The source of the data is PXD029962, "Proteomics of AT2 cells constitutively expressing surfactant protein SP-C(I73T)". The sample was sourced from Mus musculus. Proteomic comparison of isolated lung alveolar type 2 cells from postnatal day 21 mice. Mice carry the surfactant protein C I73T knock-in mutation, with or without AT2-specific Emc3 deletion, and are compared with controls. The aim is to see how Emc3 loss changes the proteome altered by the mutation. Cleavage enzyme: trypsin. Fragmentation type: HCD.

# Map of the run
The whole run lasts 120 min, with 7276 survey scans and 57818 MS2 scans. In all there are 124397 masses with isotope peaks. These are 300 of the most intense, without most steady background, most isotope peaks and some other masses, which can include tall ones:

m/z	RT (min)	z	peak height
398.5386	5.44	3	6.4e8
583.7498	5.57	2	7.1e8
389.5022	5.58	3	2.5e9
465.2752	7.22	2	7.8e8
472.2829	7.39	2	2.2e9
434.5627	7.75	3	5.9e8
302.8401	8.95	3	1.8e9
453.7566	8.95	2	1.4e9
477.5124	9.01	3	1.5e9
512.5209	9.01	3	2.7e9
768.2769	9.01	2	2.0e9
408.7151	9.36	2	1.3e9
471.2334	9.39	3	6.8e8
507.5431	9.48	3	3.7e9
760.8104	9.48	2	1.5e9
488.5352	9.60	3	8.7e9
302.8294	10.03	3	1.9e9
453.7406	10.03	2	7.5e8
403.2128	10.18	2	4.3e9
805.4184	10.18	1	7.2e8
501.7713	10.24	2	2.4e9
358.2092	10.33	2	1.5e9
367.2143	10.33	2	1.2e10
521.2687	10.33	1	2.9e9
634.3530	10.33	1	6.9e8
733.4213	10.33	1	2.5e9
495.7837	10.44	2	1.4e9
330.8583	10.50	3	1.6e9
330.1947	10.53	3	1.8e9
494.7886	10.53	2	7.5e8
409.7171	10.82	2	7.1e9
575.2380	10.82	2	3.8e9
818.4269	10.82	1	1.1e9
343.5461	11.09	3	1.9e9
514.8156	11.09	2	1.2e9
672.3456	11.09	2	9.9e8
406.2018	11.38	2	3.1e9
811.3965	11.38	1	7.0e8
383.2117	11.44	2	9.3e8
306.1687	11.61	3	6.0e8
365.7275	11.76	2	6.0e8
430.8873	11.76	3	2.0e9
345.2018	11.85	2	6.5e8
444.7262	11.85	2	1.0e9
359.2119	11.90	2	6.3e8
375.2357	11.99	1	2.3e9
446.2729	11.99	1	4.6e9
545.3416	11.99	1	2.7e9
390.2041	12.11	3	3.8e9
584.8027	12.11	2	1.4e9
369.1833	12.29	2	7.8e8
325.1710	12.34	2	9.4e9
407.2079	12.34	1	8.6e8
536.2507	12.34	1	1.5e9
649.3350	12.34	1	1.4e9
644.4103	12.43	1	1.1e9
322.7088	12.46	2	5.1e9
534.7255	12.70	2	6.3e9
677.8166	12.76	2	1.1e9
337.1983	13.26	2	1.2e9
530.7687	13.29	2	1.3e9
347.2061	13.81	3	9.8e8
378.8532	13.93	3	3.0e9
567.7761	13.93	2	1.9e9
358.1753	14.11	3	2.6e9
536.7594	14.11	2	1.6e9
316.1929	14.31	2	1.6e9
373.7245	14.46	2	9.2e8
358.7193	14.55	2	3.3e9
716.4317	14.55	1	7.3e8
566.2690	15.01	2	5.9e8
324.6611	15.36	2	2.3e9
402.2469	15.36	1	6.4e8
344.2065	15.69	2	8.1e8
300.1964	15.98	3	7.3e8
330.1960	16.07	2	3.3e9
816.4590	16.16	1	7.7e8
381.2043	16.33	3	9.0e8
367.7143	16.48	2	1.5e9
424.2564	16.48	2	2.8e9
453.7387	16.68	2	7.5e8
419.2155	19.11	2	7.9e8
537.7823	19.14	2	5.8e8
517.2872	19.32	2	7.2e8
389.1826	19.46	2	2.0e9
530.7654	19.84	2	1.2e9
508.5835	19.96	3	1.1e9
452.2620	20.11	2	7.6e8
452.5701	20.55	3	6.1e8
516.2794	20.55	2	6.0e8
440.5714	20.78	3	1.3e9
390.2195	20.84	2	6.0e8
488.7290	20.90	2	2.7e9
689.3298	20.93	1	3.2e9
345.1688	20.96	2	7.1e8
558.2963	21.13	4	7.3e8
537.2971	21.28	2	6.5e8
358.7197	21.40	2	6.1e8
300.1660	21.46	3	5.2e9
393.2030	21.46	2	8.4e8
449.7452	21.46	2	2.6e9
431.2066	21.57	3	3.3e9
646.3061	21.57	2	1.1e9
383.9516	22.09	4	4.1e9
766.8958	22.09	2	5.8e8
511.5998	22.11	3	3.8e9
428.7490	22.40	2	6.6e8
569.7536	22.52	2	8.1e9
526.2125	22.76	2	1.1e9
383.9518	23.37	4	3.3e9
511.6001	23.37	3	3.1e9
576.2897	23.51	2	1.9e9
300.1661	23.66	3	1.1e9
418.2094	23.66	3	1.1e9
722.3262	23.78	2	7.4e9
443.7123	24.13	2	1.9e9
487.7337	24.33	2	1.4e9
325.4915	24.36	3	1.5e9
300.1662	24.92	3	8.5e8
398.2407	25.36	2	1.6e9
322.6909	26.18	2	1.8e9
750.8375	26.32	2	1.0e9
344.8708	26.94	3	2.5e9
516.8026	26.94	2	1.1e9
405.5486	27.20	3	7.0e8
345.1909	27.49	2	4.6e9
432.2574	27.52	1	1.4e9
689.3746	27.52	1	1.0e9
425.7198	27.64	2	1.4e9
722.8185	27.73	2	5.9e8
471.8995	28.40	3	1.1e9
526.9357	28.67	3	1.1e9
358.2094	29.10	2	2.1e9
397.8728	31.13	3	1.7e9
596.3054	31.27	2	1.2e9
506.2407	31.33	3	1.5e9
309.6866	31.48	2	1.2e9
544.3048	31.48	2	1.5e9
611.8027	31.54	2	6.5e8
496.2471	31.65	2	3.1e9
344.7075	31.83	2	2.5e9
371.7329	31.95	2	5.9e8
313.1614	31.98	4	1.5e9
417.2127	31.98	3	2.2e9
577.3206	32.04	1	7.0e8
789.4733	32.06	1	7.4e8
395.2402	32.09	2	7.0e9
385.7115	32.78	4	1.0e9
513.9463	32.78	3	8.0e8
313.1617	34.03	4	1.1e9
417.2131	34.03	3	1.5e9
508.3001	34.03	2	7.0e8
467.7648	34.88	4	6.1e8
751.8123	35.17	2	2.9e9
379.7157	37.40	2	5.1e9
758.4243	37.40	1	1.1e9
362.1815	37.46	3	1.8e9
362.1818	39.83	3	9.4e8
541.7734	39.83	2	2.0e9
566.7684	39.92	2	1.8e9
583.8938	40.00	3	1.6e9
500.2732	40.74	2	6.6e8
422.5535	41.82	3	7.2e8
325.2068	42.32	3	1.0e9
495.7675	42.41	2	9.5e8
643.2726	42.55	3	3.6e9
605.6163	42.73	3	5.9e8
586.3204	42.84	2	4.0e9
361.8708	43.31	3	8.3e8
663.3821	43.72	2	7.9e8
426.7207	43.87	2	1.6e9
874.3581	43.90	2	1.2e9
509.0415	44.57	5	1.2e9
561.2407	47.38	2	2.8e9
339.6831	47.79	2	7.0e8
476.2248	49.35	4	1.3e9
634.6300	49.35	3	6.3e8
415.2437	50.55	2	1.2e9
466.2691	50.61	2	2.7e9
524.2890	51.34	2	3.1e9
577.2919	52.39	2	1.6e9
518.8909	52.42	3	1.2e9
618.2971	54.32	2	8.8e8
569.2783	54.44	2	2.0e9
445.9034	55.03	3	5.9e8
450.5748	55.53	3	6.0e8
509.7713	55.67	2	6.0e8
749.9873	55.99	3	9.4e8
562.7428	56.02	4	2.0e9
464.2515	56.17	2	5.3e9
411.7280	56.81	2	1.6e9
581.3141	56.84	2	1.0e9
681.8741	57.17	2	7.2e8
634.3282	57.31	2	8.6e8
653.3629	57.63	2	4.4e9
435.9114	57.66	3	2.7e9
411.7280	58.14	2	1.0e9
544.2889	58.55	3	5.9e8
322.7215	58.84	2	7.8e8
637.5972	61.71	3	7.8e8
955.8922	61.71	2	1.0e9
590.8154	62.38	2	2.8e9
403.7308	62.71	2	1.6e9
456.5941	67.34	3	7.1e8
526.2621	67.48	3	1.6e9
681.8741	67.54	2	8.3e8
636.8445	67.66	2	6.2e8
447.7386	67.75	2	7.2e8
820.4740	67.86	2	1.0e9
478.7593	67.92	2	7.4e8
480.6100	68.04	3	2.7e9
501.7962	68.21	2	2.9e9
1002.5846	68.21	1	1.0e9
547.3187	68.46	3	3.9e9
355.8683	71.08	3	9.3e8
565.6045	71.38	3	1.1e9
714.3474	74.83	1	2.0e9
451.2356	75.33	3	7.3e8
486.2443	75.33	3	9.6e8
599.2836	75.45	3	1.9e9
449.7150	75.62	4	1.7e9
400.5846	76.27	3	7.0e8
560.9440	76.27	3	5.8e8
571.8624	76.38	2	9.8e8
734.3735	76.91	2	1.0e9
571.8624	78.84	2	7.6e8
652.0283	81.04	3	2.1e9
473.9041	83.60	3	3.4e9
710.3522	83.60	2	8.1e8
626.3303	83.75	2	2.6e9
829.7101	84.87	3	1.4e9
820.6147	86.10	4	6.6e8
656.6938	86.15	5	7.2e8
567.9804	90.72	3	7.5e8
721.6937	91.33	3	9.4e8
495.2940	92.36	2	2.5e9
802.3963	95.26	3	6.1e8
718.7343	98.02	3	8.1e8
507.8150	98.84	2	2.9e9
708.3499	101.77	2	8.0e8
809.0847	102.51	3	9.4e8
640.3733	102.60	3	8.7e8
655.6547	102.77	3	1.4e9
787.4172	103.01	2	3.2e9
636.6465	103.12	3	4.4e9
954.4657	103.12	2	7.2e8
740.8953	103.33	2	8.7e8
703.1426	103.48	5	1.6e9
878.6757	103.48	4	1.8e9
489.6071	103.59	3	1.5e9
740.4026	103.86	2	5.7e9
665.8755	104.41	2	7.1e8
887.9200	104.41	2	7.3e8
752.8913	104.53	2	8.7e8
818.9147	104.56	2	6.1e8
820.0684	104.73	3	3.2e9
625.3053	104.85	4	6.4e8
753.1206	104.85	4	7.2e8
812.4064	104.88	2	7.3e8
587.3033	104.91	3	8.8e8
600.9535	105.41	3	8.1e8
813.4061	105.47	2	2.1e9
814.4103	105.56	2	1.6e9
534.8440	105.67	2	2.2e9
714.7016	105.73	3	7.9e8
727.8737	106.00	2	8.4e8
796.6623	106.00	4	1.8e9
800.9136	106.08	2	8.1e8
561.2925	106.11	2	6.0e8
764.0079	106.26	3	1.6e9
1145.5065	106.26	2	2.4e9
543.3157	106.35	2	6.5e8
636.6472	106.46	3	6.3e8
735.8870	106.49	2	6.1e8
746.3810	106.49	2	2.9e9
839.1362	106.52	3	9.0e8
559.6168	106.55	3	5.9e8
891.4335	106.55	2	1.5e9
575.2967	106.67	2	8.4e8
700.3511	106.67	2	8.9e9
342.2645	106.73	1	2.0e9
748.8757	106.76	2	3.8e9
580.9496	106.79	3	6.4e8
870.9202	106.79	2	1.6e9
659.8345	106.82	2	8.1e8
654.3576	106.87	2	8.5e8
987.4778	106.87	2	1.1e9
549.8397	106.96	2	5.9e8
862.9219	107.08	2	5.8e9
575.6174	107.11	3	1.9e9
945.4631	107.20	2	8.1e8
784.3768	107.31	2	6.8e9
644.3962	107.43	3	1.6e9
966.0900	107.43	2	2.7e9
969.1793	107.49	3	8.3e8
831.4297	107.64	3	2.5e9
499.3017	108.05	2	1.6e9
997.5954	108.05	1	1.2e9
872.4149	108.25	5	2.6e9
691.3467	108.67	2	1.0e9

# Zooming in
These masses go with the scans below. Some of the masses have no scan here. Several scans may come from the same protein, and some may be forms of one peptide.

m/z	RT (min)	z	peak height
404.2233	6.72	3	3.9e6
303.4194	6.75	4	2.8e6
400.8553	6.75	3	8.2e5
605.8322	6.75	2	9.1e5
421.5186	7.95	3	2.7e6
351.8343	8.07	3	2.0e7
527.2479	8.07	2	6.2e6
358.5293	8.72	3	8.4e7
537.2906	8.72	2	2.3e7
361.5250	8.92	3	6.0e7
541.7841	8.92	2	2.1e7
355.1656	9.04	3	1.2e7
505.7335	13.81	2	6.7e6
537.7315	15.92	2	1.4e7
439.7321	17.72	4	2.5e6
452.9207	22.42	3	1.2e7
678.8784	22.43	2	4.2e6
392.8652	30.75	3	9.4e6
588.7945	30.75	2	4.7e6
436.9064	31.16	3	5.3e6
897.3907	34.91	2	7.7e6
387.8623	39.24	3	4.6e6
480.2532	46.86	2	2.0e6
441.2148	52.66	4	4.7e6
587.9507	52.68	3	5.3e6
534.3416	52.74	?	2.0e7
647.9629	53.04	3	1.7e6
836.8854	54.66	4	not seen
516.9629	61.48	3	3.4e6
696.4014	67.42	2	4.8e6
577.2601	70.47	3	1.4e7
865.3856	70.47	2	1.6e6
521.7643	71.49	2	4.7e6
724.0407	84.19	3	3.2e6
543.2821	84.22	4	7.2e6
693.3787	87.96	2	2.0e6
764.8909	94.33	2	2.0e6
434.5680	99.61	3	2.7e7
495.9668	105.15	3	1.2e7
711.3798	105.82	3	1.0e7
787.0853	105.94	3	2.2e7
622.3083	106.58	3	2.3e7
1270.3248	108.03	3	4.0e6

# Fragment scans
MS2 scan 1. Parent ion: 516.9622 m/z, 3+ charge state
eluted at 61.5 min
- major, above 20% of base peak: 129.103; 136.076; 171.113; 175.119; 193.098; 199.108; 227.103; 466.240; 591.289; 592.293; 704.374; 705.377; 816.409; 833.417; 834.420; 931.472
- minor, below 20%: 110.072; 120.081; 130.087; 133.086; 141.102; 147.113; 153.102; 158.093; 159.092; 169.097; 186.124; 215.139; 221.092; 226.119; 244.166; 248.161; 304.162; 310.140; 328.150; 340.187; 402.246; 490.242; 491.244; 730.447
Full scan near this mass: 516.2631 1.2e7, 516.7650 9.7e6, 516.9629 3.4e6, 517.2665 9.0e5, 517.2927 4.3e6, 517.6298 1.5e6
Shortlist:
1. GYLDKLEPSK[Carbamidomethyl]ITK	35%
From: ATP synthase F(1) complex subunit alpha, mitochondrial (Atp5f1a, Q03265), if the peptide is right
What each peak is: {"y1": 147.113, "y2": 248.161, "y6": 730.447, "b2": 221.092, "y1-H2O": 129.103, "y1-NH3": 130.087, "a2": 193.098, "imm(Y)": 136.076}

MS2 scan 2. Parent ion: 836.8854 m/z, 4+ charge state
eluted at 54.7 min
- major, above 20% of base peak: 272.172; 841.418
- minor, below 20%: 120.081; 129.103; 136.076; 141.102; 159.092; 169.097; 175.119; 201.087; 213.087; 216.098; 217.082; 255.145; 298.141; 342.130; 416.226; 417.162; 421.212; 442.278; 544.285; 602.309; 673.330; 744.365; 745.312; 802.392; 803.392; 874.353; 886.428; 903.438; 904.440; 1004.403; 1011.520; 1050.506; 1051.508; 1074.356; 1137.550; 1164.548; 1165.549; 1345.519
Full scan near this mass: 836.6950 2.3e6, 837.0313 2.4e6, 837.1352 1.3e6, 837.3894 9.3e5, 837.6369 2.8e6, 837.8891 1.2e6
Shortlist:
1. VSEEAESQQWDTSKGDQVSQNGLPAEQGSPR	90%
From: Spectrin beta chain, non-erythrocytic 1 (Sptbn1, Q62261)
What each peak is: {"y1": 175.119, "y2": 272.172, "y4": 416.226, "y5": 544.285, "y6": 673.330, "y7": 744.365, "y8": 841.418, "y8++": 421.212, "y10": 1011.520, "y2-NH3": 255.145, "b2-H2O": 169.097, "b3-H2O": 298.141, "internal EA": 201.087, "internal SQ": 216.098, "internal SE": 217.082, "internal SEEA": 417.162, "imm(W)": 159.092}

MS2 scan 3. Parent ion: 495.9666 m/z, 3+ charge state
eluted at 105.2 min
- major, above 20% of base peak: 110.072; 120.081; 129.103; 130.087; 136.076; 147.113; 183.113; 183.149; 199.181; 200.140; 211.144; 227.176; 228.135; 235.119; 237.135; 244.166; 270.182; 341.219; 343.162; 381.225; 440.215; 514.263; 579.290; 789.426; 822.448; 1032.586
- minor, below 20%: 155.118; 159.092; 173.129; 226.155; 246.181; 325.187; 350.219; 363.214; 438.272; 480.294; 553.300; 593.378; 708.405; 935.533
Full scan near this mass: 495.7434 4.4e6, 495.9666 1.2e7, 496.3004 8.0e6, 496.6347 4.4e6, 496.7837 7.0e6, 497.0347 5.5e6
Shortlist:
1. LLNIPINDIVHPK	99%
From: DnaJ homolog subfamily B member 13 (Dnajb13, Q80Y75)
What each peak is: {"y1": 147.113, "y2": 244.166, "y3": 381.225, "y4": 480.294, "y5": 593.378, "y6": 708.405, "y7": 822.448, "y8": 935.533, "y9": 1032.586, "b2": 227.176, "b3": 341.219, "y1-H2O": 129.103, "y1-NH3": 130.087, "y2-H2O": 226.155, "y3-H2O": 363.214, "a2": 199.181, "internal IP-CO": 183.149, "internal LN-CO": 200.140, "internal IP": 211.144, "internal LN": 228.135, "internal HP": 235.119, "internal VH": 237.135, "internal NIP": 325.187, "internal IND": 343.162, "internal IVH": 350.219, "internal LNIP": 438.272, "internal PIND": 440.215, "internal PINDI": 553.300, "imm(H)": 110.072}

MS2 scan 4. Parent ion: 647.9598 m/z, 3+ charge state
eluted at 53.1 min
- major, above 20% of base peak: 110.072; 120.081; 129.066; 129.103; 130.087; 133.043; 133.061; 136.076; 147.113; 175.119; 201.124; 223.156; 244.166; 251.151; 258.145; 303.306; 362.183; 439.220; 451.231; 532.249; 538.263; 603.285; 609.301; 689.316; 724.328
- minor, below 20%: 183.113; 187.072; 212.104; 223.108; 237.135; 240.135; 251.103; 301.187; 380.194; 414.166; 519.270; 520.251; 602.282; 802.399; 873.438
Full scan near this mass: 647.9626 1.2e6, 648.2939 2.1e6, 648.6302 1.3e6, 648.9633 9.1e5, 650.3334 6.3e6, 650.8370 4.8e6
Shortlist:
1. HLEASADC[Carbamidomethyl]GQALSYYEK	99%
From: Intraflagellar transport protein 140 homolog (Ift140, E9PY46)
What each peak is: {"y1": 147.113, "y3": 439.220, "y4": 602.282, "y5": 689.316, "y6": 802.399, "y7": 873.438, "b2": 251.151, "b3": 380.194, "b4": 451.231, "b5": 538.263, "b6": 609.301, "b7": 724.328, "y1-H2O": 129.103, "y1-NH3": 130.087, "y2-H2O": 258.145, "b3-H2O": 362.183, "b5-H2O": 520.251, "a2": 223.156, "internal LS-H2O": 183.113, "internal AD": 187.072, "internal LS": 201.124, "internal SY-CO": 223.108, "internal SY": 251.103, "internal SYY": 414.166, "imm(H)": 110.072, "imm(C(cam))": 133.043, "imm(Y)": 136.076}

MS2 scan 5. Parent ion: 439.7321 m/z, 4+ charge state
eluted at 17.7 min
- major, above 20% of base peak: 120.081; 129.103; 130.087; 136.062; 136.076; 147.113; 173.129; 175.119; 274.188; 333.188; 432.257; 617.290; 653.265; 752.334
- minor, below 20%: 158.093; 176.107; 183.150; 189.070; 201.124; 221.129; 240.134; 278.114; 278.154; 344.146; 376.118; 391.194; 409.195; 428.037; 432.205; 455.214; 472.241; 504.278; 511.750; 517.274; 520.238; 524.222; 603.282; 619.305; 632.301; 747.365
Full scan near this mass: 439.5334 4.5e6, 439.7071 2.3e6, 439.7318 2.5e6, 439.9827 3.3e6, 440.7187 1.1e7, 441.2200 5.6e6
Shortlist: no confident match
Part of the spectrum fits: KVEDMMK (2+), giving y1 147.113, y2 278.154, y3 409.195, b4 472.241, y4 524.222, b5 603.282, y5 653.265, y6 752.334

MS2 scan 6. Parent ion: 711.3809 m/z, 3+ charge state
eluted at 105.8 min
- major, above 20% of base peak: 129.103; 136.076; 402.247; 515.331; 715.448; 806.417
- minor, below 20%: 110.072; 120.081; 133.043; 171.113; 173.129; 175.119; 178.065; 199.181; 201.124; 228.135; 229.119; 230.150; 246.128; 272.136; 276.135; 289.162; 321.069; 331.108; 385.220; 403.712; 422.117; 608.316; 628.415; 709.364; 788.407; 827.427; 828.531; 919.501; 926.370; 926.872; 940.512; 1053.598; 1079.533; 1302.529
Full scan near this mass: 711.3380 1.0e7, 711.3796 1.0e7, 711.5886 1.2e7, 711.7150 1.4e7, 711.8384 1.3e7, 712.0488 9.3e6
Shortlist:
1. VKQENLDLIC[Carbamidomethyl]IPTSFQAR	90%
From: Ribose-5-phosphate isomerase (Rpia, P47968)
What each peak is: {"y1": 175.119, "y5": 608.316, "y6": 709.364, "y7": 806.417, "y7++": 403.712, "y8": 919.501, "y9": 1079.533, "b7": 827.427, "b8": 940.512, "b9": 1053.598, "y7-H2O": 788.407, "imm(F)": 120.081, "imm(C(cam))": 133.043}

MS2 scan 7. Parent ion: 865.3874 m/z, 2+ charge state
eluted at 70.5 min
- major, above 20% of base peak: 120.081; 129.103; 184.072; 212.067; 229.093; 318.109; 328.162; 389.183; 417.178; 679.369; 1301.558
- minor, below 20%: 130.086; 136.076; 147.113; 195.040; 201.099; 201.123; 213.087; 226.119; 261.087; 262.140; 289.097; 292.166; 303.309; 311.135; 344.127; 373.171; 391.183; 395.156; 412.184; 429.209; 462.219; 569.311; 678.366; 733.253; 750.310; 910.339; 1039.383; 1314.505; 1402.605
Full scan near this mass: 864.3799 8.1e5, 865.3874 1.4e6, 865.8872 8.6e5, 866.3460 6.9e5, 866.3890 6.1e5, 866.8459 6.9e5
Shortlist:
1. NNVTPDMMEEMYKK	90%
From: Large ribosomal subunit protein uL18 (Rpl5, P47962)
What each peak is: {"y1": 147.113, "y4": 569.311, "y10": 1301.558, "y11": 1402.605, "b2": 229.093, "b3": 328.162, "b4": 429.209, "y1-H2O": 129.103, "y1-NH3": 130.086, "b2-NH3": 212.067, "b3-NH3": 311.135, "b4-NH3": 412.184, "a2": 201.099, "internal VT": 201.123, "internal PD": 213.087, "internal YK": 292.166, "internal PDM": 344.127, "internal PDMMEE": 733.253, "imm(Y)": 136.076}

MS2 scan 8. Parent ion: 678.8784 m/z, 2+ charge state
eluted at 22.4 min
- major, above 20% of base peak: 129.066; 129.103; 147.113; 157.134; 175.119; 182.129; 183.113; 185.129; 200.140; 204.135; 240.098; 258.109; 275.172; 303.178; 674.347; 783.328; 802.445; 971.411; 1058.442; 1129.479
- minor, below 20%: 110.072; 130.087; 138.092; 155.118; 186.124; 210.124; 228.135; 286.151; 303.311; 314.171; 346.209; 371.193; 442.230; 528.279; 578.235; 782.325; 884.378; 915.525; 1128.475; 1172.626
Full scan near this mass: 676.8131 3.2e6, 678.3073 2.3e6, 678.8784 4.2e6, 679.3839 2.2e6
Shortlist:
1. AIEQLKEQAAAGK	99%
From: Eukaryotic translation initiation factor 2A (Eif2a, Q8BJW6)
What each peak is: {"y1": 147.113, "y2": 204.135, "y3": 275.172, "y4": 346.209, "y7": 674.347, "y8": 802.445, "y9": 915.525, "y11": 1172.626, "b2": 185.129, "b3": 314.171, "b4": 442.230, "y1-H2O": 129.103, "y1-NH3": 130.087, "y2-H2O": 186.124, "y6-NH3": 528.279, "a2": 157.134, "internal IEQ": 371.193}

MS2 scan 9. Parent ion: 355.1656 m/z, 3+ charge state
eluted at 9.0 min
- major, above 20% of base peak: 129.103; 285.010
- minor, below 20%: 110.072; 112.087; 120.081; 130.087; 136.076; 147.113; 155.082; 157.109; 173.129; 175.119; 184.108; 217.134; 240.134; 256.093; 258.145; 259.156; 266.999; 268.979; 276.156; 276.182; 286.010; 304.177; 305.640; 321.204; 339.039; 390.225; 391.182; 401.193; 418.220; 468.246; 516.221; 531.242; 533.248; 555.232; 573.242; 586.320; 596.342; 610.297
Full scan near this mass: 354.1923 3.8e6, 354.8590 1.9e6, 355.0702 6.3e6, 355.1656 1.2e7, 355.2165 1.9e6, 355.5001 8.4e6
Shortlist:
1. RFNDGT[Dehydrated]DEK	80%
2. RFNDGTD[Dehydrated]EK	5%
From: ATP synthase F(1) complex subunit alpha, mitochondrial (Atp5f1a, Q03265)
What each peak is under the best match: {"y1": 147.113, "y2": 276.156, "y3": 391.182, "y5": 531.242, "b2": 304.177, "b3": 418.220, "b4": 533.248, "y1-H2O": 129.103, "y1-NH3": 130.087, "y2-H2O": 258.145, "b3-NH3": 401.193, "b4-NH3": 516.221, "b5-NH3": 573.242, "a2": 276.182, "a3": 390.225, "internal DGT[Dehydrated]": 256.093, "imm(R-NH3)": 112.087, "imm(F)": 120.081}

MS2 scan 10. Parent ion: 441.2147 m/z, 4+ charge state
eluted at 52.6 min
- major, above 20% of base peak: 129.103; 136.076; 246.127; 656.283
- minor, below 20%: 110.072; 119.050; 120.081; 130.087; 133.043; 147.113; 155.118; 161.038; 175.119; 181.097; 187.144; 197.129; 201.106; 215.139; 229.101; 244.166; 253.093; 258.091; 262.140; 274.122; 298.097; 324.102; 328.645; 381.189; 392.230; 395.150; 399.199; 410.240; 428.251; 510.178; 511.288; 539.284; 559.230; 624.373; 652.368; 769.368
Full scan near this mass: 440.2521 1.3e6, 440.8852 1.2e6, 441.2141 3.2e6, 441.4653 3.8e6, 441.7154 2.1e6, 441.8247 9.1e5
Shortlist:
1. ELKGELYC[Carbamidomethyl]LPC[Carbamidomethyl]HDK	99%
From: LIM and senescent cell antigen-like-containing domain protein 1 (Lims1, Q99JW4) (or a close relative)
What each peak is: {"y1": 147.113, "y2": 262.140, "y3": 399.199, "y4": 559.230, "y5": 656.283, "y5++": 328.645, "y6": 769.368, "b4": 428.251, "y1-H2O": 129.103, "y1-NH3": 130.087, "y3-H2O": 381.189, "b4-H2O": 410.240, "b5-H2O": 539.284, "b6-H2O": 652.368, "a2": 215.139, "internal C[Carbamidomethyl]L-CO": 246.127, "internal HD": 253.093, "internal PC[Carbamidomethyl]": 258.091, "internal C[Carbamidomethyl]L": 274.122, "internal C[Carbamidomethyl]H": 298.097, "internal YC[Carbamidomethyl]": 324.102, "internal PC[Carbamidomethyl]H": 395.150, "internal PC[Carbamidomethyl]HD": 510.178, "imm(H)": 110.072, "imm(C(cam))": 133.043, "imm(Y)": 136.076}

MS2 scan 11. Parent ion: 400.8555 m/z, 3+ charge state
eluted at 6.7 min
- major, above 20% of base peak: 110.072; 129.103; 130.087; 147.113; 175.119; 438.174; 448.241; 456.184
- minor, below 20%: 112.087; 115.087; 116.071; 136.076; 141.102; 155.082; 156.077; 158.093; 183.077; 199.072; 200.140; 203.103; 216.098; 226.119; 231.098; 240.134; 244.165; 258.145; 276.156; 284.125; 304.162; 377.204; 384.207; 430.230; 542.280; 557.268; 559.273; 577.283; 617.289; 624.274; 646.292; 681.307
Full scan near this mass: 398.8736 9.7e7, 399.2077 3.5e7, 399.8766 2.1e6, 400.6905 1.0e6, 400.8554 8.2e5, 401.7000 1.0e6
Shortlist:
1. SSHSGPAEATEK	99%
From: C-type mannose receptor 2 (Mrc2, Q64449)
What each peak is: {"y1": 147.113, "y2": 276.156, "y3": 377.204, "y4": 448.241, "y5": 577.283, "y11++": 557.268, "b5": 456.184, "b7": 624.274, "y1-H2O": 129.103, "y1-NH3": 130.087, "y2-H2O": 258.145, "y4-H2O": 430.230, "y5-H2O": 559.273, "b5-H2O": 438.174, "internal GPA": 226.119, "imm(H)": 110.072}

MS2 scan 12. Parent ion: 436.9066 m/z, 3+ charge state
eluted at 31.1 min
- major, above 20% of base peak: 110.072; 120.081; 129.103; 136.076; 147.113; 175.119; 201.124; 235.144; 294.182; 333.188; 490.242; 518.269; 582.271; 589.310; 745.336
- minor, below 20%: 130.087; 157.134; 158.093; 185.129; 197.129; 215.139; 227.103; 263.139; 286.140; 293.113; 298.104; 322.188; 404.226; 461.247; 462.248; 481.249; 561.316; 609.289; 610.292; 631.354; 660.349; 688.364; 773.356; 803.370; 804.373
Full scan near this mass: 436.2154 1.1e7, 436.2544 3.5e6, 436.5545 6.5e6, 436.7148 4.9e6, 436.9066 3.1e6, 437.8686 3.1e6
Shortlist:
1. ELQHVALGGAGTR	99%
From: Secretory carrier-associated membrane protein 3 (Scamp3, O35609)
What each peak is: {"y1": 175.119, "y3": 333.188, "y4": 404.226, "y5": 461.247, "y6": 518.269, "y7": 631.354, "y1-NH3": 158.093, "b4-H2O": 490.242, "b5-H2O": 589.310, "b6-H2O": 660.349, "a2": 215.139, "imm(H)": 110.072}

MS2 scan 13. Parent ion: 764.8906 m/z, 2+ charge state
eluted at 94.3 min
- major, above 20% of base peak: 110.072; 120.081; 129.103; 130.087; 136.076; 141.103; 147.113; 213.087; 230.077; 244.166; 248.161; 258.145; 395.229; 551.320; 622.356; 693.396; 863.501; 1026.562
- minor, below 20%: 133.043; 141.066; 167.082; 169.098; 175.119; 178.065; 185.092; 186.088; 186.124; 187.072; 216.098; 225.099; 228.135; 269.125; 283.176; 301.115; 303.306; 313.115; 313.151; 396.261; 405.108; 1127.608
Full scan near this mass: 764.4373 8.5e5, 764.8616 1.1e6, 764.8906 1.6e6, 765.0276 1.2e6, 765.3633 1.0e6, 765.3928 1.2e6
Shortlist:
1. AN[Deamidated]NTTYGLAAGVFTK	55%
2. ANN[Deamidated]TTYGLAAGVFTK	45%
From: Aldehyde dehydrogenase, cytosolic 1 (Aldh1a7, O35945)
What each peak is under the best match: {"y1": 147.113, "y2": 248.161, "y3": 395.229, "y5": 551.320, "y6": 622.356, "y7": 693.396, "y9": 863.501, "y10": 1026.562, "y11": 1127.608, "b2": 187.072, "b3": 301.115, "y1-H2O": 129.103, "y1-NH3": 130.087, "internal NT": 216.098, "internal AGV": 228.135, "internal N[Deamidated]N": 230.077, "imm(F)": 120.081, "imm(Y)": 136.076}

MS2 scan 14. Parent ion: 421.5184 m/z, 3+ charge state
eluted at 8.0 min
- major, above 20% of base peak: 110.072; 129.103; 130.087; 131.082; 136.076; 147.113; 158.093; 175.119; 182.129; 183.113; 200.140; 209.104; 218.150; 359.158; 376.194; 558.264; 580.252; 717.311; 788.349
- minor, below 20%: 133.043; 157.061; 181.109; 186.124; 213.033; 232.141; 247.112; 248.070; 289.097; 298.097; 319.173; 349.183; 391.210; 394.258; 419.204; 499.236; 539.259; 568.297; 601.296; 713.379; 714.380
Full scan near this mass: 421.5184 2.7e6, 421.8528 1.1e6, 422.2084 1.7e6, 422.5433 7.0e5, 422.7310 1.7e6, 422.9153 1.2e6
Shortlist:
1. SC[Carbamidomethyl]QVAHC[Carbamidomethyl]ASSR	99%
From: Histone acetyltransferase p300 (Ep300, B2RWS6)
What each peak is: {"y1": 175.119, "y3": 349.183, "y5": 580.252, "y6": 717.311, "y6++": 359.158, "y7": 788.349, "b2": 248.070, "y1-NH3": 158.093, "y9-H2O++": 499.236, "imm(H)": 110.072, "imm(C(cam))": 133.043}

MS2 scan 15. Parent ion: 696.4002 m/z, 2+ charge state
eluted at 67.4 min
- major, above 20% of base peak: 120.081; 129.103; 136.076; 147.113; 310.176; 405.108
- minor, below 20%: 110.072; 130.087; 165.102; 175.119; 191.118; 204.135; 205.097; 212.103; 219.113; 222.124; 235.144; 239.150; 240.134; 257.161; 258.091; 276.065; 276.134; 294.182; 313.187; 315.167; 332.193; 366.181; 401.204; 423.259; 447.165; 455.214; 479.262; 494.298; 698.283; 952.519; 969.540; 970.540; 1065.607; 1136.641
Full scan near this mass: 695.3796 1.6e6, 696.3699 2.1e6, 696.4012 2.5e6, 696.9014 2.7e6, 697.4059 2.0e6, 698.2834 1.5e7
Shortlist:
1. KQALQDTLALYK	90%
From: Spectrin beta chain, non-erythrocytic 1 (Sptbn1, Q62261)
What each peak is: {"y1": 147.113, "y2": 310.176, "y3": 423.259, "y4": 494.298, "b2": 257.161, "b9": 969.540, "y1-H2O": 129.103, "y1-NH3": 130.087, "b2-H2O": 239.150, "b2-NH3": 240.134, "b9-NH3": 952.519, "internal QAL": 313.187, "internal DTLA": 401.204, "imm(Y)": 136.076}

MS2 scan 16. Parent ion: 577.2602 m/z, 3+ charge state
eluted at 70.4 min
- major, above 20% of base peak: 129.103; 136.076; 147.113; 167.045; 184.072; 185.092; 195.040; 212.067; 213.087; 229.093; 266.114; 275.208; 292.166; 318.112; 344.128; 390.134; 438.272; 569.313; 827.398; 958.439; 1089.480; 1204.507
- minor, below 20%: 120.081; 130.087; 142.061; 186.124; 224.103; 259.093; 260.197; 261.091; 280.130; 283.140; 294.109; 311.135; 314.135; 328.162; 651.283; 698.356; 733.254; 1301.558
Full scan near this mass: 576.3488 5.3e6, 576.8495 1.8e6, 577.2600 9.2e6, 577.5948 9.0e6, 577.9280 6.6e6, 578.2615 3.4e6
The same neutral mass as scan 7, in a different charge state and at about the same time. Recurring here: that scan's b2, b3, y1, y4 and y10.
Shortlist:
1. NNVTPDMMEEMYKK	99%
From: Large ribosomal subunit protein uL18 (Rpl5, P47962)
What each peak is: {"y1": 147.113, "y2": 275.208, "y3": 438.272, "y4": 569.313, "y5": 698.356, "y6": 827.398, "y7": 958.439, "y8": 1089.480, "y9": 1204.507, "y10": 1301.558, "y10++": 651.283, "b2": 229.093, "b3": 328.162, "y1-H2O": 129.103, "y1-NH3": 130.087, "b2-NH3": 212.067, "b3-NH3": 311.135, "internal PD-CO": 185.092, "internal PD": 213.087, "internal EE": 259.093, "internal ME": 261.091, "internal YK": 292.166, "internal TPD": 314.135, "internal PDM": 344.128, "internal MEE": 390.134, "internal PDMMEE": 733.254, "imm(Y)": 136.076}

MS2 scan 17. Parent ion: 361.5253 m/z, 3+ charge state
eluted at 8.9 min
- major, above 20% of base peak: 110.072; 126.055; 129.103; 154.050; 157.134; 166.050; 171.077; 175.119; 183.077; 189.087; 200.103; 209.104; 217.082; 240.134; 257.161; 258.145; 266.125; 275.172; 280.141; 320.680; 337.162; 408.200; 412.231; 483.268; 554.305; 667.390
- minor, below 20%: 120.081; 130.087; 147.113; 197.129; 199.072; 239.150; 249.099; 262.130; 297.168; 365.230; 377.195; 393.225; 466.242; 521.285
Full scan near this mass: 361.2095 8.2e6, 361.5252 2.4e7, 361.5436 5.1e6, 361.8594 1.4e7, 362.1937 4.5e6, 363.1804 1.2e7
Shortlist:
1. AQSELAAHQK	99%
From: Proteasome subunit alpha type-1 (Psma1, Q9R1P4)
What each peak is: {"y1": 147.113, "y2": 275.172, "y3": 412.231, "y4": 483.268, "y5": 554.305, "y6": 667.390, "b2": 200.103, "y1-H2O": 129.103, "y1-NH3": 130.087, "y2-H2O": 257.161, "y2-NH3": 258.145, "y4-NH3": 466.242, "b2-NH3": 183.077, "internal AAH": 280.141, "internal AHQ": 337.162, "internal LAAH": 393.225, "internal AAHQ": 408.200, "imm(H)": 110.072}

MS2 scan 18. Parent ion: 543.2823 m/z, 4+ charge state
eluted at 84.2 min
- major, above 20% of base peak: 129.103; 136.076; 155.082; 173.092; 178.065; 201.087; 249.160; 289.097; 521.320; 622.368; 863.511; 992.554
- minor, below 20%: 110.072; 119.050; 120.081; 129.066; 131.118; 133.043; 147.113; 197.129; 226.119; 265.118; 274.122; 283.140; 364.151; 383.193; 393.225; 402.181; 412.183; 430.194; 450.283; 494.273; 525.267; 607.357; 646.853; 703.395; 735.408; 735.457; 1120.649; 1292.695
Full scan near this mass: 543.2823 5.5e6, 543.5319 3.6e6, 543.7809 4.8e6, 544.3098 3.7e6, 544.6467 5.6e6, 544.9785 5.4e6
Shortlist:
1. AEYLC[Carbamidomethyl]QIGDKEGALTAFRK	99%
From: 26S proteasome non-ATPase regulatory subunit 6 (Psmd6, Q99JI4)
What each peak is: {"y1": 147.113, "y3": 450.283, "y4": 521.320, "y5": 622.368, "y6": 735.457, "y8": 863.511, "y9": 992.554, "y10": 1120.649, "y12": 1292.695, "y12++": 646.853, "y13++": 703.395, "b2": 201.087, "b3": 364.151, "y1-H2O": 129.103, "a2": 173.092, "internal GA": 129.066, "internal LC[Carbamidomethyl]": 274.122, "internal C[Carbamidomethyl]Q": 289.097, "internal LC[Carbamidomethyl]Q": 402.181, "internal GDKE": 430.194, "imm(F)": 120.081, "imm(C(cam))": 133.043, "imm(Y)": 136.076}

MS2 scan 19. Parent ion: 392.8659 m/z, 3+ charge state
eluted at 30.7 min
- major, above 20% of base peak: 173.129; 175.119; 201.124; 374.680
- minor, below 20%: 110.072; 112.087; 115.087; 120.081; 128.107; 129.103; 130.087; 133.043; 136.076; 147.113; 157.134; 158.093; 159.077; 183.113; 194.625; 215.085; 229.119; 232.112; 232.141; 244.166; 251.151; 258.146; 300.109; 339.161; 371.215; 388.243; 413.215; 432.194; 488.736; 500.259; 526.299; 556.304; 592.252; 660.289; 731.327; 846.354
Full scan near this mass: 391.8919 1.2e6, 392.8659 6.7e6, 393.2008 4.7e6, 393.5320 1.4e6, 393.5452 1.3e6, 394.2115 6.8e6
Shortlist:
1. SLLDAC[Carbamidomethyl]EGRR	99%
From: Spectrin beta chain, non-erythrocytic 1 (Sptbn1, Q62261)
What each peak is: {"y1": 175.119, "y3": 388.243, "y3++": 194.625, "y5++": 339.161, "y6++": 374.680, "y7++": 432.194, "y8++": 488.736, "b2": 201.124, "y1-NH3": 158.093, "y3-NH3": 371.215, "y4-NH3": 500.259, "y6-NH3": 731.327, "b2-H2O": 183.113, "a2": 173.129, "internal LD": 229.119, "imm(R-NH3)": 112.087, "imm(C(cam))": 133.043}

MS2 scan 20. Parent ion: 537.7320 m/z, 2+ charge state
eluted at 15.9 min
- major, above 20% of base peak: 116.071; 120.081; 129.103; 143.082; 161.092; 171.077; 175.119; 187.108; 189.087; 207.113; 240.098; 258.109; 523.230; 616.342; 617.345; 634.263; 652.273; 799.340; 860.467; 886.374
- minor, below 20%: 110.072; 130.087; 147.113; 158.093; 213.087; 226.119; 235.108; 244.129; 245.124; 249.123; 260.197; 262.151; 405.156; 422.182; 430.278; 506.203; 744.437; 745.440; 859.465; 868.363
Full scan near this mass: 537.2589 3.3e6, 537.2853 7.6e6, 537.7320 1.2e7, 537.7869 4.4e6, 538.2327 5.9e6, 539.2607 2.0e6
Shortlist:
1. STSFETC[Carbamidomethyl]SR	99%
From: Myosin phosphatase Rho-interacting protein (Mprip, P97434)
What each peak is: {"y1": 175.119, "y2": 262.151, "y3": 422.182, "y4": 523.230, "y5": 652.273, "y6": 799.340, "y7": 886.374, "b2": 189.087, "y1-NH3": 158.093, "y2-NH3": 245.124, "y3-NH3": 405.156, "y4-NH3": 506.203, "y5-H2O": 634.263, "y7-H2O": 868.363, "b2-H2O": 171.077, "b3-H2O": 258.109, "a2": 161.092, "internal SF-CO": 207.113, "internal SF": 235.108, "imm(F)": 120.081}
Apparently also in the isolation window: DVDKGELAAR (2+), giving y4 430.278, y6 616.342, y7 744.437, y8 859.465

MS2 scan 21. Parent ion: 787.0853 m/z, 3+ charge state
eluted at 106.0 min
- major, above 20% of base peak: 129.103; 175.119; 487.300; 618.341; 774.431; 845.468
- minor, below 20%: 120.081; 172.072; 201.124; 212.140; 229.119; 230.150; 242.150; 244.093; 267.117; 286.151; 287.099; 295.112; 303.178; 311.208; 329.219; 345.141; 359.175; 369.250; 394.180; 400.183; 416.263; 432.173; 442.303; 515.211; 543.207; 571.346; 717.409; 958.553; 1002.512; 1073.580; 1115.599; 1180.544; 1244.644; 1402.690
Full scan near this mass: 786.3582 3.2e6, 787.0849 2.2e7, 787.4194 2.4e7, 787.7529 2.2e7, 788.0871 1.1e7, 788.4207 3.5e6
Shortlist:
1. TKVIESTQDLGNDLAGVMALQR	99%
From: Spectrin beta chain, non-erythrocytic 1 (Sptbn1, Q62261)
What each peak is: {"y1": 175.119, "y2": 303.178, "y3": 416.263, "y4": 487.300, "y5": 618.341, "y6": 717.409, "y7": 774.431, "y8": 845.468, "y9": 958.553, "y10": 1073.580, "y12": 1244.644, "b2": 230.150, "b3": 329.219, "b4": 442.303, "b5": 571.346, "b9": 1002.512, "b10": 1115.599, "y2-NH3": 286.151, "b2-H2O": 212.140, "b3-H2O": 311.208, "internal GN": 172.072, "internal DL-CO": 201.124, "internal DL": 229.119, "internal LQ": 242.150, "internal QD": 244.093, "internal GND": 287.099, "internal TQD": 345.141, "internal AGVM": 359.175, "internal DLGN": 400.183, "internal STQD": 432.173}

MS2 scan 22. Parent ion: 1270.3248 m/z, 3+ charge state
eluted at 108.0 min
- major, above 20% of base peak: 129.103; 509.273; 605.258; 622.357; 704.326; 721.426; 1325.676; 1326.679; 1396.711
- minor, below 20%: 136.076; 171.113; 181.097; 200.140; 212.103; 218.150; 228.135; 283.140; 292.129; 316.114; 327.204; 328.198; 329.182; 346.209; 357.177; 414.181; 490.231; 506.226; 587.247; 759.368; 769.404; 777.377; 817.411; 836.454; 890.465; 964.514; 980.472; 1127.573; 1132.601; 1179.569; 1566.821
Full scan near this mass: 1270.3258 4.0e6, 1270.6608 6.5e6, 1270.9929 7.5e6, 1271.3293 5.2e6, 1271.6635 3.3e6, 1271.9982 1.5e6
Shortlist:
1. VAADTFTALKNPNAMLVNLEEGLAPTYQDVLYQAK	90%
From: Ras GTPase-activating-like protein IQGAP1 (Iqgap1, Q9JKF1)
What each peak is: {"y2": 218.150, "y3": 346.209, "y4": 509.273, "y5": 622.357, "y6": 721.426, "y7": 836.454, "y8": 964.514, "y9": 1127.573, "y11": 1325.676, "y12": 1396.711, "y14": 1566.821, "b2": 171.113, "b4": 357.177, "b8": 777.377, "b9": 890.465, "b11": 1132.601, "y1-H2O": 129.103, "y2-H2O": 200.140, "y3-H2O": 328.198, "y3-NH3": 329.182, "b8-H2O": 759.368, "b13-NH3": 1326.679, "internal NP": 212.103, "internal NL": 228.135, "internal PNA": 283.140, "internal YQ": 292.129, "internal EEG": 316.114, "internal LVN": 327.204, "internal PNAM": 414.181, "internal PTYQ": 490.231, "internal YQDV": 506.226, "internal PTYQD": 605.258, "internal PTYQDV": 704.326, "imm(Y)": 136.076}

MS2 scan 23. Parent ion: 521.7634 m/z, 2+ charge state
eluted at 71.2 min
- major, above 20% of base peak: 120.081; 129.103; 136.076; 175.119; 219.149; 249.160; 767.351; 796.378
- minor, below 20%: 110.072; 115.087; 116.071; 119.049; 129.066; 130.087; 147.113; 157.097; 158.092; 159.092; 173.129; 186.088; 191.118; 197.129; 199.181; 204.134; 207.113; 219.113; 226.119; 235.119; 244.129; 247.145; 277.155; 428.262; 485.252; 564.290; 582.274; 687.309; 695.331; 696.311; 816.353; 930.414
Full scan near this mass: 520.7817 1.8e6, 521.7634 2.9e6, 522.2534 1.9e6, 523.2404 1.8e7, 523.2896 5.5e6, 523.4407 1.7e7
Shortlist:
1. FVTMGNFAR	99%
From: Dynein axonemal assembly factor 10 (Dnaaf10, Q8BGF3)
What each peak is: {"y1": 175.119, "y5": 564.290, "y6": 695.331, "y7": 796.378, "b2": 247.145, "y1-NH3": 158.092, "a2": 219.149, "imm(F)": 120.081}

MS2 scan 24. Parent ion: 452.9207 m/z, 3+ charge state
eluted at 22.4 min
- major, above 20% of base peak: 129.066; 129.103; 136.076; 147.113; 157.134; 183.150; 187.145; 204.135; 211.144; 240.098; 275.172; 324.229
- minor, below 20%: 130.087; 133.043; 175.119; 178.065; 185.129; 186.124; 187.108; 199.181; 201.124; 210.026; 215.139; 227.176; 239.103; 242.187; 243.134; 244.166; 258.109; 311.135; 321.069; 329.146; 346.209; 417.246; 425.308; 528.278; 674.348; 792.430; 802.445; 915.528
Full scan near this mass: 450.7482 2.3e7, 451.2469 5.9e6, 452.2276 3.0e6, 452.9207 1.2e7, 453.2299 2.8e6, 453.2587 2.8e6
Same neutral mass as scan 8, in a different charge state and at about the same time. Recurring here: that scan's b2, y1, y2, y3, y4, y7, y8 and y9.
Shortlist:
1. AIEQLKEQAAAGK	99%
From: Eukaryotic translation initiation factor 2A (Eif2a, Q8BJW6)
What each peak is: {"y1": 147.113, "y2": 204.135, "y3": 275.172, "y4": 346.209, "y5": 417.246, "y7": 674.348, "y8": 802.445, "y9": 915.528, "b2": 185.129, "y1-H2O": 129.103, "y1-NH3": 130.087, "y2-H2O": 186.124, "y2-NH3": 187.108, "y6-NH3": 528.278, "a2": 157.134, "internal EQA-H2O": 311.135, "internal EQA": 329.146}

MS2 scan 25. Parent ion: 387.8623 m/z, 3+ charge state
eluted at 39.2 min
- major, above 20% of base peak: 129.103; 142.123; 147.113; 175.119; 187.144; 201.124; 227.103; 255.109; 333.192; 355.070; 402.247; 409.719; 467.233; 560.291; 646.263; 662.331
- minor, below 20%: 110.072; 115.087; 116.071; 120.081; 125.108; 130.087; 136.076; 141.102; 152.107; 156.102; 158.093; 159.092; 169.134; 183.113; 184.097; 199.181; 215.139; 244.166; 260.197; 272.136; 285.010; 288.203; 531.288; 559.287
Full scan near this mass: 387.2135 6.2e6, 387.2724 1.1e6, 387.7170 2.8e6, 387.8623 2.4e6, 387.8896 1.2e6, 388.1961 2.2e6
Shortlist:
1. DLDRMENIR	99%
From: Acylamino-acid-releasing enzyme (Apeh, Q8R146)
What each peak is: {"y1": 175.119, "y2": 288.203, "y3": 402.247, "y4": 531.288, "y5": 662.331, "y6++": 409.719, "y7++": 467.233, "y1-NH3": 158.093, "a2": 201.124}

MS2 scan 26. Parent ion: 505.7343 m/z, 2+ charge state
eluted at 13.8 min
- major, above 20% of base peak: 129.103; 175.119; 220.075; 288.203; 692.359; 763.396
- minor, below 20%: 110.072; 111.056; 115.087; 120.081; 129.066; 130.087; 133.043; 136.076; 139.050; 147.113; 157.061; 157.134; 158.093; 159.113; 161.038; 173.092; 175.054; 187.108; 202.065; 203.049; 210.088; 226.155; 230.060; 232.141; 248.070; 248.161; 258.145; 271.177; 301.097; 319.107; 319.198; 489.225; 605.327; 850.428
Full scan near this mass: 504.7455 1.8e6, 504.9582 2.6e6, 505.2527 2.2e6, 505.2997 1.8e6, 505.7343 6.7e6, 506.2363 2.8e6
Shortlist:
1. C[Carbamidomethyl]SASTTDLR	99%
From: F-BAR domain only protein 2 (Fcho2, Q3UQN2)
What each peak is: {"y1": 175.119, "y2": 288.203, "y5": 605.327, "y6": 692.359, "y7": 763.396, "y8": 850.428, "b2": 248.070, "b3": 319.107, "y1-NH3": 158.093, "y2-NH3": 271.177, "b2-H2O": 230.060, "b3-H2O": 301.097, "a1": 133.043, "a2": 220.075}

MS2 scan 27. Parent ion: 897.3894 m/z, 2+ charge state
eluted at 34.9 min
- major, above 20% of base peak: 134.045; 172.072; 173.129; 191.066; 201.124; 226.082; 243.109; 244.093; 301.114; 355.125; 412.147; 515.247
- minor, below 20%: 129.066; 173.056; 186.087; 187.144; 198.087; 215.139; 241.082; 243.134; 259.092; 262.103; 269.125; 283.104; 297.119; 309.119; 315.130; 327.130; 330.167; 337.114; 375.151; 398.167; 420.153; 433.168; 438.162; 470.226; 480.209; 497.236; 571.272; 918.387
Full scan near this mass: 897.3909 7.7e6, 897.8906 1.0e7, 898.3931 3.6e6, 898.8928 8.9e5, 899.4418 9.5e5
Shortlist:
1. TVENATSGETLEENGAGD	90%
From: Proliferation-associated protein 2G4 (Pa2g4, P50580)
What each peak is: {"y1": 134.045, "y2": 191.066, "y3": 262.103, "y5": 433.168, "b2": 201.124, "b3": 330.167, "b5": 515.247, "y2-H2O": 173.056, "y3-H2O": 244.093, "y4-H2O": 301.114, "b5-H2O": 497.236, "a2": 173.129, "internal GA": 129.066, "internal NG": 172.072, "internal NA": 186.087, "internal TL-CO": 187.144, "internal TL": 215.139, "internal EE-H2O": 241.082, "internal NGA": 243.109, "internal LE": 243.134, "internal EE": 259.092, "internal ENA-H2O": 297.119, "internal ENA": 315.130, "internal TSGE": 375.151}

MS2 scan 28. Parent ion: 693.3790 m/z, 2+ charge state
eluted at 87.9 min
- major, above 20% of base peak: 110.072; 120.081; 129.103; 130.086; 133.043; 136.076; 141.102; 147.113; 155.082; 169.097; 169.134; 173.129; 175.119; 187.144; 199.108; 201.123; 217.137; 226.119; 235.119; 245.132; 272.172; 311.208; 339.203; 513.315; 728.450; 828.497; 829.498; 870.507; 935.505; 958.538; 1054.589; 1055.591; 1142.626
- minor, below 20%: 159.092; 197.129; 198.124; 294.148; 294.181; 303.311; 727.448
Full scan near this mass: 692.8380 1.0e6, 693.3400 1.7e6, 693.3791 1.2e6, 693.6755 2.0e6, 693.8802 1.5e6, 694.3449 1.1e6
Shortlist:
1. LMSPETTLLQPR	99%
From: DEP domain-containing mTOR-interacting protein (Deptor, Q570Y9)
What each peak is: {"y1": 175.119, "y2": 272.172, "y4": 513.315, "y6": 727.448, "y7": 828.497, "y9": 1054.589, "b2": 245.132, "a2": 217.137, "y7 iso1": 829.498}

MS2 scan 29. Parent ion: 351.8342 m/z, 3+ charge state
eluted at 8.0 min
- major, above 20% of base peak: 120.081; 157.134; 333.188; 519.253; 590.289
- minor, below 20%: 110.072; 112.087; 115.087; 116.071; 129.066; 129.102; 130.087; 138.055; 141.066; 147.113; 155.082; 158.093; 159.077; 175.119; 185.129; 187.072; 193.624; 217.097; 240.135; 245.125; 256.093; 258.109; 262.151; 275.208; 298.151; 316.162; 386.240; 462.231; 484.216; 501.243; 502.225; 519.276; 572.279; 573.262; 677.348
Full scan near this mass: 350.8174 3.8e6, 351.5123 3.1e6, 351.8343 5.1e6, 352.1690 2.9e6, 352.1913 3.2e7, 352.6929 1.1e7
Shortlist:
1. FNDGTDEKK	90%
From: ATP synthase F(1) complex subunit alpha, mitochondrial (Atp5f1a, Q03265)
What each peak is: {"y1": 147.113, "y2": 275.208, "y4": 519.276, "y6": 677.348, "y1-H2O": 129.102, "y1-NH3": 130.087, "y3-H2O": 386.240, "y3-H2O++": 193.624, "imm(F)": 120.081}

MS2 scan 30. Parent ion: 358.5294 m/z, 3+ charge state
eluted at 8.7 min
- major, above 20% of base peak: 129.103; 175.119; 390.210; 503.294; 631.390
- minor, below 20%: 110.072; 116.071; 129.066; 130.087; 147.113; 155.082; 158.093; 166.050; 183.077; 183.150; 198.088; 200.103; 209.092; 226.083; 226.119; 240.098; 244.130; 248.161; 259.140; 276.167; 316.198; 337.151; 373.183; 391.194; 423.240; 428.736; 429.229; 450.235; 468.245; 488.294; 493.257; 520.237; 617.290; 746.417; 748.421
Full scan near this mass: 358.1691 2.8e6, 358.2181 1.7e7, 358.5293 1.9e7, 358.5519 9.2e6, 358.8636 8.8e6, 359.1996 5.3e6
Shortlist:
1. AQQDKLNTR	99%
From: Spectrin beta chain, non-erythrocytic 1 (Sptbn1, Q62261)
What each peak is: {"y1": 175.119, "y2": 276.167, "y3": 390.210, "y4": 503.294, "y5": 631.390, "y5++": 316.198, "y6": 746.417, "b2": 200.103, "b8++": 450.235, "y1-NH3": 158.093, "y2-NH3": 259.140, "y3-NH3": 373.183, "y7-H2O++": 428.736, "y7-NH3++": 429.229, "y8-NH3++": 493.257, "b2-NH3": 183.077, "b7-NH3++": 391.194, "internal DK": 244.130}

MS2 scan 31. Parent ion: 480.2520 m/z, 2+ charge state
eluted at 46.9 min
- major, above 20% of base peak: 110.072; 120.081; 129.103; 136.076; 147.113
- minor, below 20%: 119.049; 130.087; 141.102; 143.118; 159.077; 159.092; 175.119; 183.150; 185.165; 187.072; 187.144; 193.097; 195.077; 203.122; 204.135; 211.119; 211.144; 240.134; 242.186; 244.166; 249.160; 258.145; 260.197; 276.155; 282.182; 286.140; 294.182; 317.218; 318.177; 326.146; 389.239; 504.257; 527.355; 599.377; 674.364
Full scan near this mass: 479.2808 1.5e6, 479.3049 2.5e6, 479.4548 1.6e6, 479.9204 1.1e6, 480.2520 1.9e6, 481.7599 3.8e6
Shortlist:
1. DAVAVWNGK	99%
From: Intraflagellar transport protein 140 homolog (Ift140, E9PY46)
What each peak is: {"y1": 147.113, "y2": 204.135, "y3": 318.177, "y4": 504.257, "y6": 674.364, "b2": 187.072, "b3": 286.140, "y1-H2O": 129.103, "y1-NH3": 130.087, "a2": 159.077, "a3": 258.145, "imm(W)": 159.092}

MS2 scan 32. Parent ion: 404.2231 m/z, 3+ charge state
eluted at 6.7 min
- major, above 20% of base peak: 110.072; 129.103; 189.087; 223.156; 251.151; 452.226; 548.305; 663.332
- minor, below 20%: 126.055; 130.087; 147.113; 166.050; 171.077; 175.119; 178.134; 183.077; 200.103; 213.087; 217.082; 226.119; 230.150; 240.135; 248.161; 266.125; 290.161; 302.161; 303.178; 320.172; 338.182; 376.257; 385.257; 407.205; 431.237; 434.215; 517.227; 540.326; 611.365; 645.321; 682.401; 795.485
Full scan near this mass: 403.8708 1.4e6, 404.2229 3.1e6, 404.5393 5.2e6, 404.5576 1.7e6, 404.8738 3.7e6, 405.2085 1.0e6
Relative to scan 17, this peptide measures about 128.09 Da heavier. The peaks in common include scan 17's b2 and y1. Shifted by that mass: scan 17's y3 to 540.326 (y4 here), y4 to 611.365 (y5 here), y5 to 682.401 (y6 here), y6 to 795.485 (y7 here).
Shortlist:
1. AQSELAAHQKK	99%
From: Proteasome subunit alpha type-1 (Psma1, Q9R1P4)
What each peak is: {"y1": 147.113, "y4": 540.326, "y5": 611.365, "y6": 682.401, "y7": 795.485, "b2": 200.103, "y1-H2O": 129.103, "y1-NH3": 130.087, "y3-H2O": 385.257, "b2-NH3": 183.077, "imm(H)": 110.072}

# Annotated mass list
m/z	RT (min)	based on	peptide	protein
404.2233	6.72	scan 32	AQSELAAHQKK	Psma1
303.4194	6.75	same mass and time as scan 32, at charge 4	AQSELAAHQKK	Psma1
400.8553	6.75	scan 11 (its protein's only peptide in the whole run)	SSHSGPAEATEK	Mrc2 (rests on one peptide)
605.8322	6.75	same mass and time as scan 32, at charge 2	AQSELAAHQKK	Psma1
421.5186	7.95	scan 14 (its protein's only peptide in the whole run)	SC[Carbamidomethyl]QVAHC[Carbamidomethyl]ASSR	Ep300 (rests on one peptide)
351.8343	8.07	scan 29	FNDGTDEKK	Atp5f1a
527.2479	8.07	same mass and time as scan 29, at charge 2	FNDGTDEKK	Atp5f1a
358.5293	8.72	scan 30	AQQDKLNTR	Sptbn1
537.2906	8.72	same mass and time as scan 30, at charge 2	AQQDKLNTR	Sptbn1
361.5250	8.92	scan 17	AQSELAAHQK	Psma1
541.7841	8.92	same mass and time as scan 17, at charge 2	AQSELAAHQK	Psma1
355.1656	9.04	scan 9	RFNDGT[Dehydrated]DEK (site uncertain)	Atp5f1a
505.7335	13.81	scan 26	C[Carbamidomethyl]SASTTDLR	Fcho2
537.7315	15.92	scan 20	STSFETC[Carbamidomethyl]SR	Mprip
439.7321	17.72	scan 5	unlabelled	-
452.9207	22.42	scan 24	AIEQLKEQAAAGK	Eif2a
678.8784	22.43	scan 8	AIEQLKEQAAAGK	Eif2a
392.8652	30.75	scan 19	SLLDAC[Carbamidomethyl]EGRR	Sptbn1
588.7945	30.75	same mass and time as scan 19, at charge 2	SLLDAC[Carbamidomethyl]EGRR	Sptbn1
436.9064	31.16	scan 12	ELQHVALGGAGTR	Scamp3
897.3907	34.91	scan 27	TVENATSGETLEENGAGD	Pa2g4
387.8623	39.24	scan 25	DLDRMENIR	Apeh
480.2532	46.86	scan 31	DAVAVWNGK	Ift140
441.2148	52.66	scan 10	ELKGELYC[Carbamidomethyl]LPC[Carbamidomethyl]HDK	Lims1 (or a close relative)
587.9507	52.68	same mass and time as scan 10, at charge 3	ELKGELYC[Carbamidomethyl]LPC[Carbamidomethyl]HDK	Lims1 (or a close relative)
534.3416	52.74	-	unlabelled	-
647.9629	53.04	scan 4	HLEASADC[Carbamidomethyl]GQALSYYEK	Ift140
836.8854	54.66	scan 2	VSEEAESQQWDTSKGDQVSQNGLPAEQGSPR	Sptbn1
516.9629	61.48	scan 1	GYLDKLEPSK[Carbamidomethyl]ITK (only a guess)	Atp5f1a, if the peptide is right
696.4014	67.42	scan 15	KQALQDTLALYK	Sptbn1
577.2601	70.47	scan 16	NNVTPDMMEEMYKK	Rpl5
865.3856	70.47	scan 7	NNVTPDMMEEMYKK	Rpl5
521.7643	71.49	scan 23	FVTMGNFAR	Dnaaf10
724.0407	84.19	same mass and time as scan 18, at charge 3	AEYLC[Carbamidomethyl]QIGDKEGALTAFRK	Psmd6
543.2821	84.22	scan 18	AEYLC[Carbamidomethyl]QIGDKEGALTAFRK	Psmd6
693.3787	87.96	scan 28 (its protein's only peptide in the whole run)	LMSPETTLLQPR	Deptor (rests on one peptide)
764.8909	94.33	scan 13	AN[Deamidated]NTTYGLAAGVFTK (site uncertain)	Aldh1a7
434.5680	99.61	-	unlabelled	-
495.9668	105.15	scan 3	LLNIPINDIVHPK	Dnajb13
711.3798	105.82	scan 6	VKQENLDLIC[Carbamidomethyl]IPTSFQAR	Rpia
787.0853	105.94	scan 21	TKVIESTQDLGNDLAGVMALQR	Sptbn1
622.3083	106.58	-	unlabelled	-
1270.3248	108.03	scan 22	VAADTFTALKNPNAMLVNLEEGLAPTYQDVLYQAK	Iqgap1

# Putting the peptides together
- Scans 2, 15, 19, 21 and 30: 5 peptides of Spectrin beta chain, non-erythrocytic 1 (Sptbn1, Q62261). These scans cover residues 842-853, 928-936, 975-996, 1895-1904 and 2109-2139 of its 2363 residues.
- Scans 4 and 31: 2 peptides of Intraflagellar transport protein 140 homolog (Ift140, E9PY46). These scans cover residues 454-462 and 911-927 of its 1464 residues.
- Scans 9 and 29: 2 peptides of ATP synthase F(1) complex subunit alpha, mitochondrial (Atp5f1a, Q03265). These scans cover residues 231-240 of its 553 residues. Scan 1 may belong here too.
- Scans 17 and 32: 2 peptides of Proteasome subunit alpha type-1 (Psma1, Q9R1P4). These scans cover residues 52-62 of its 263 residues.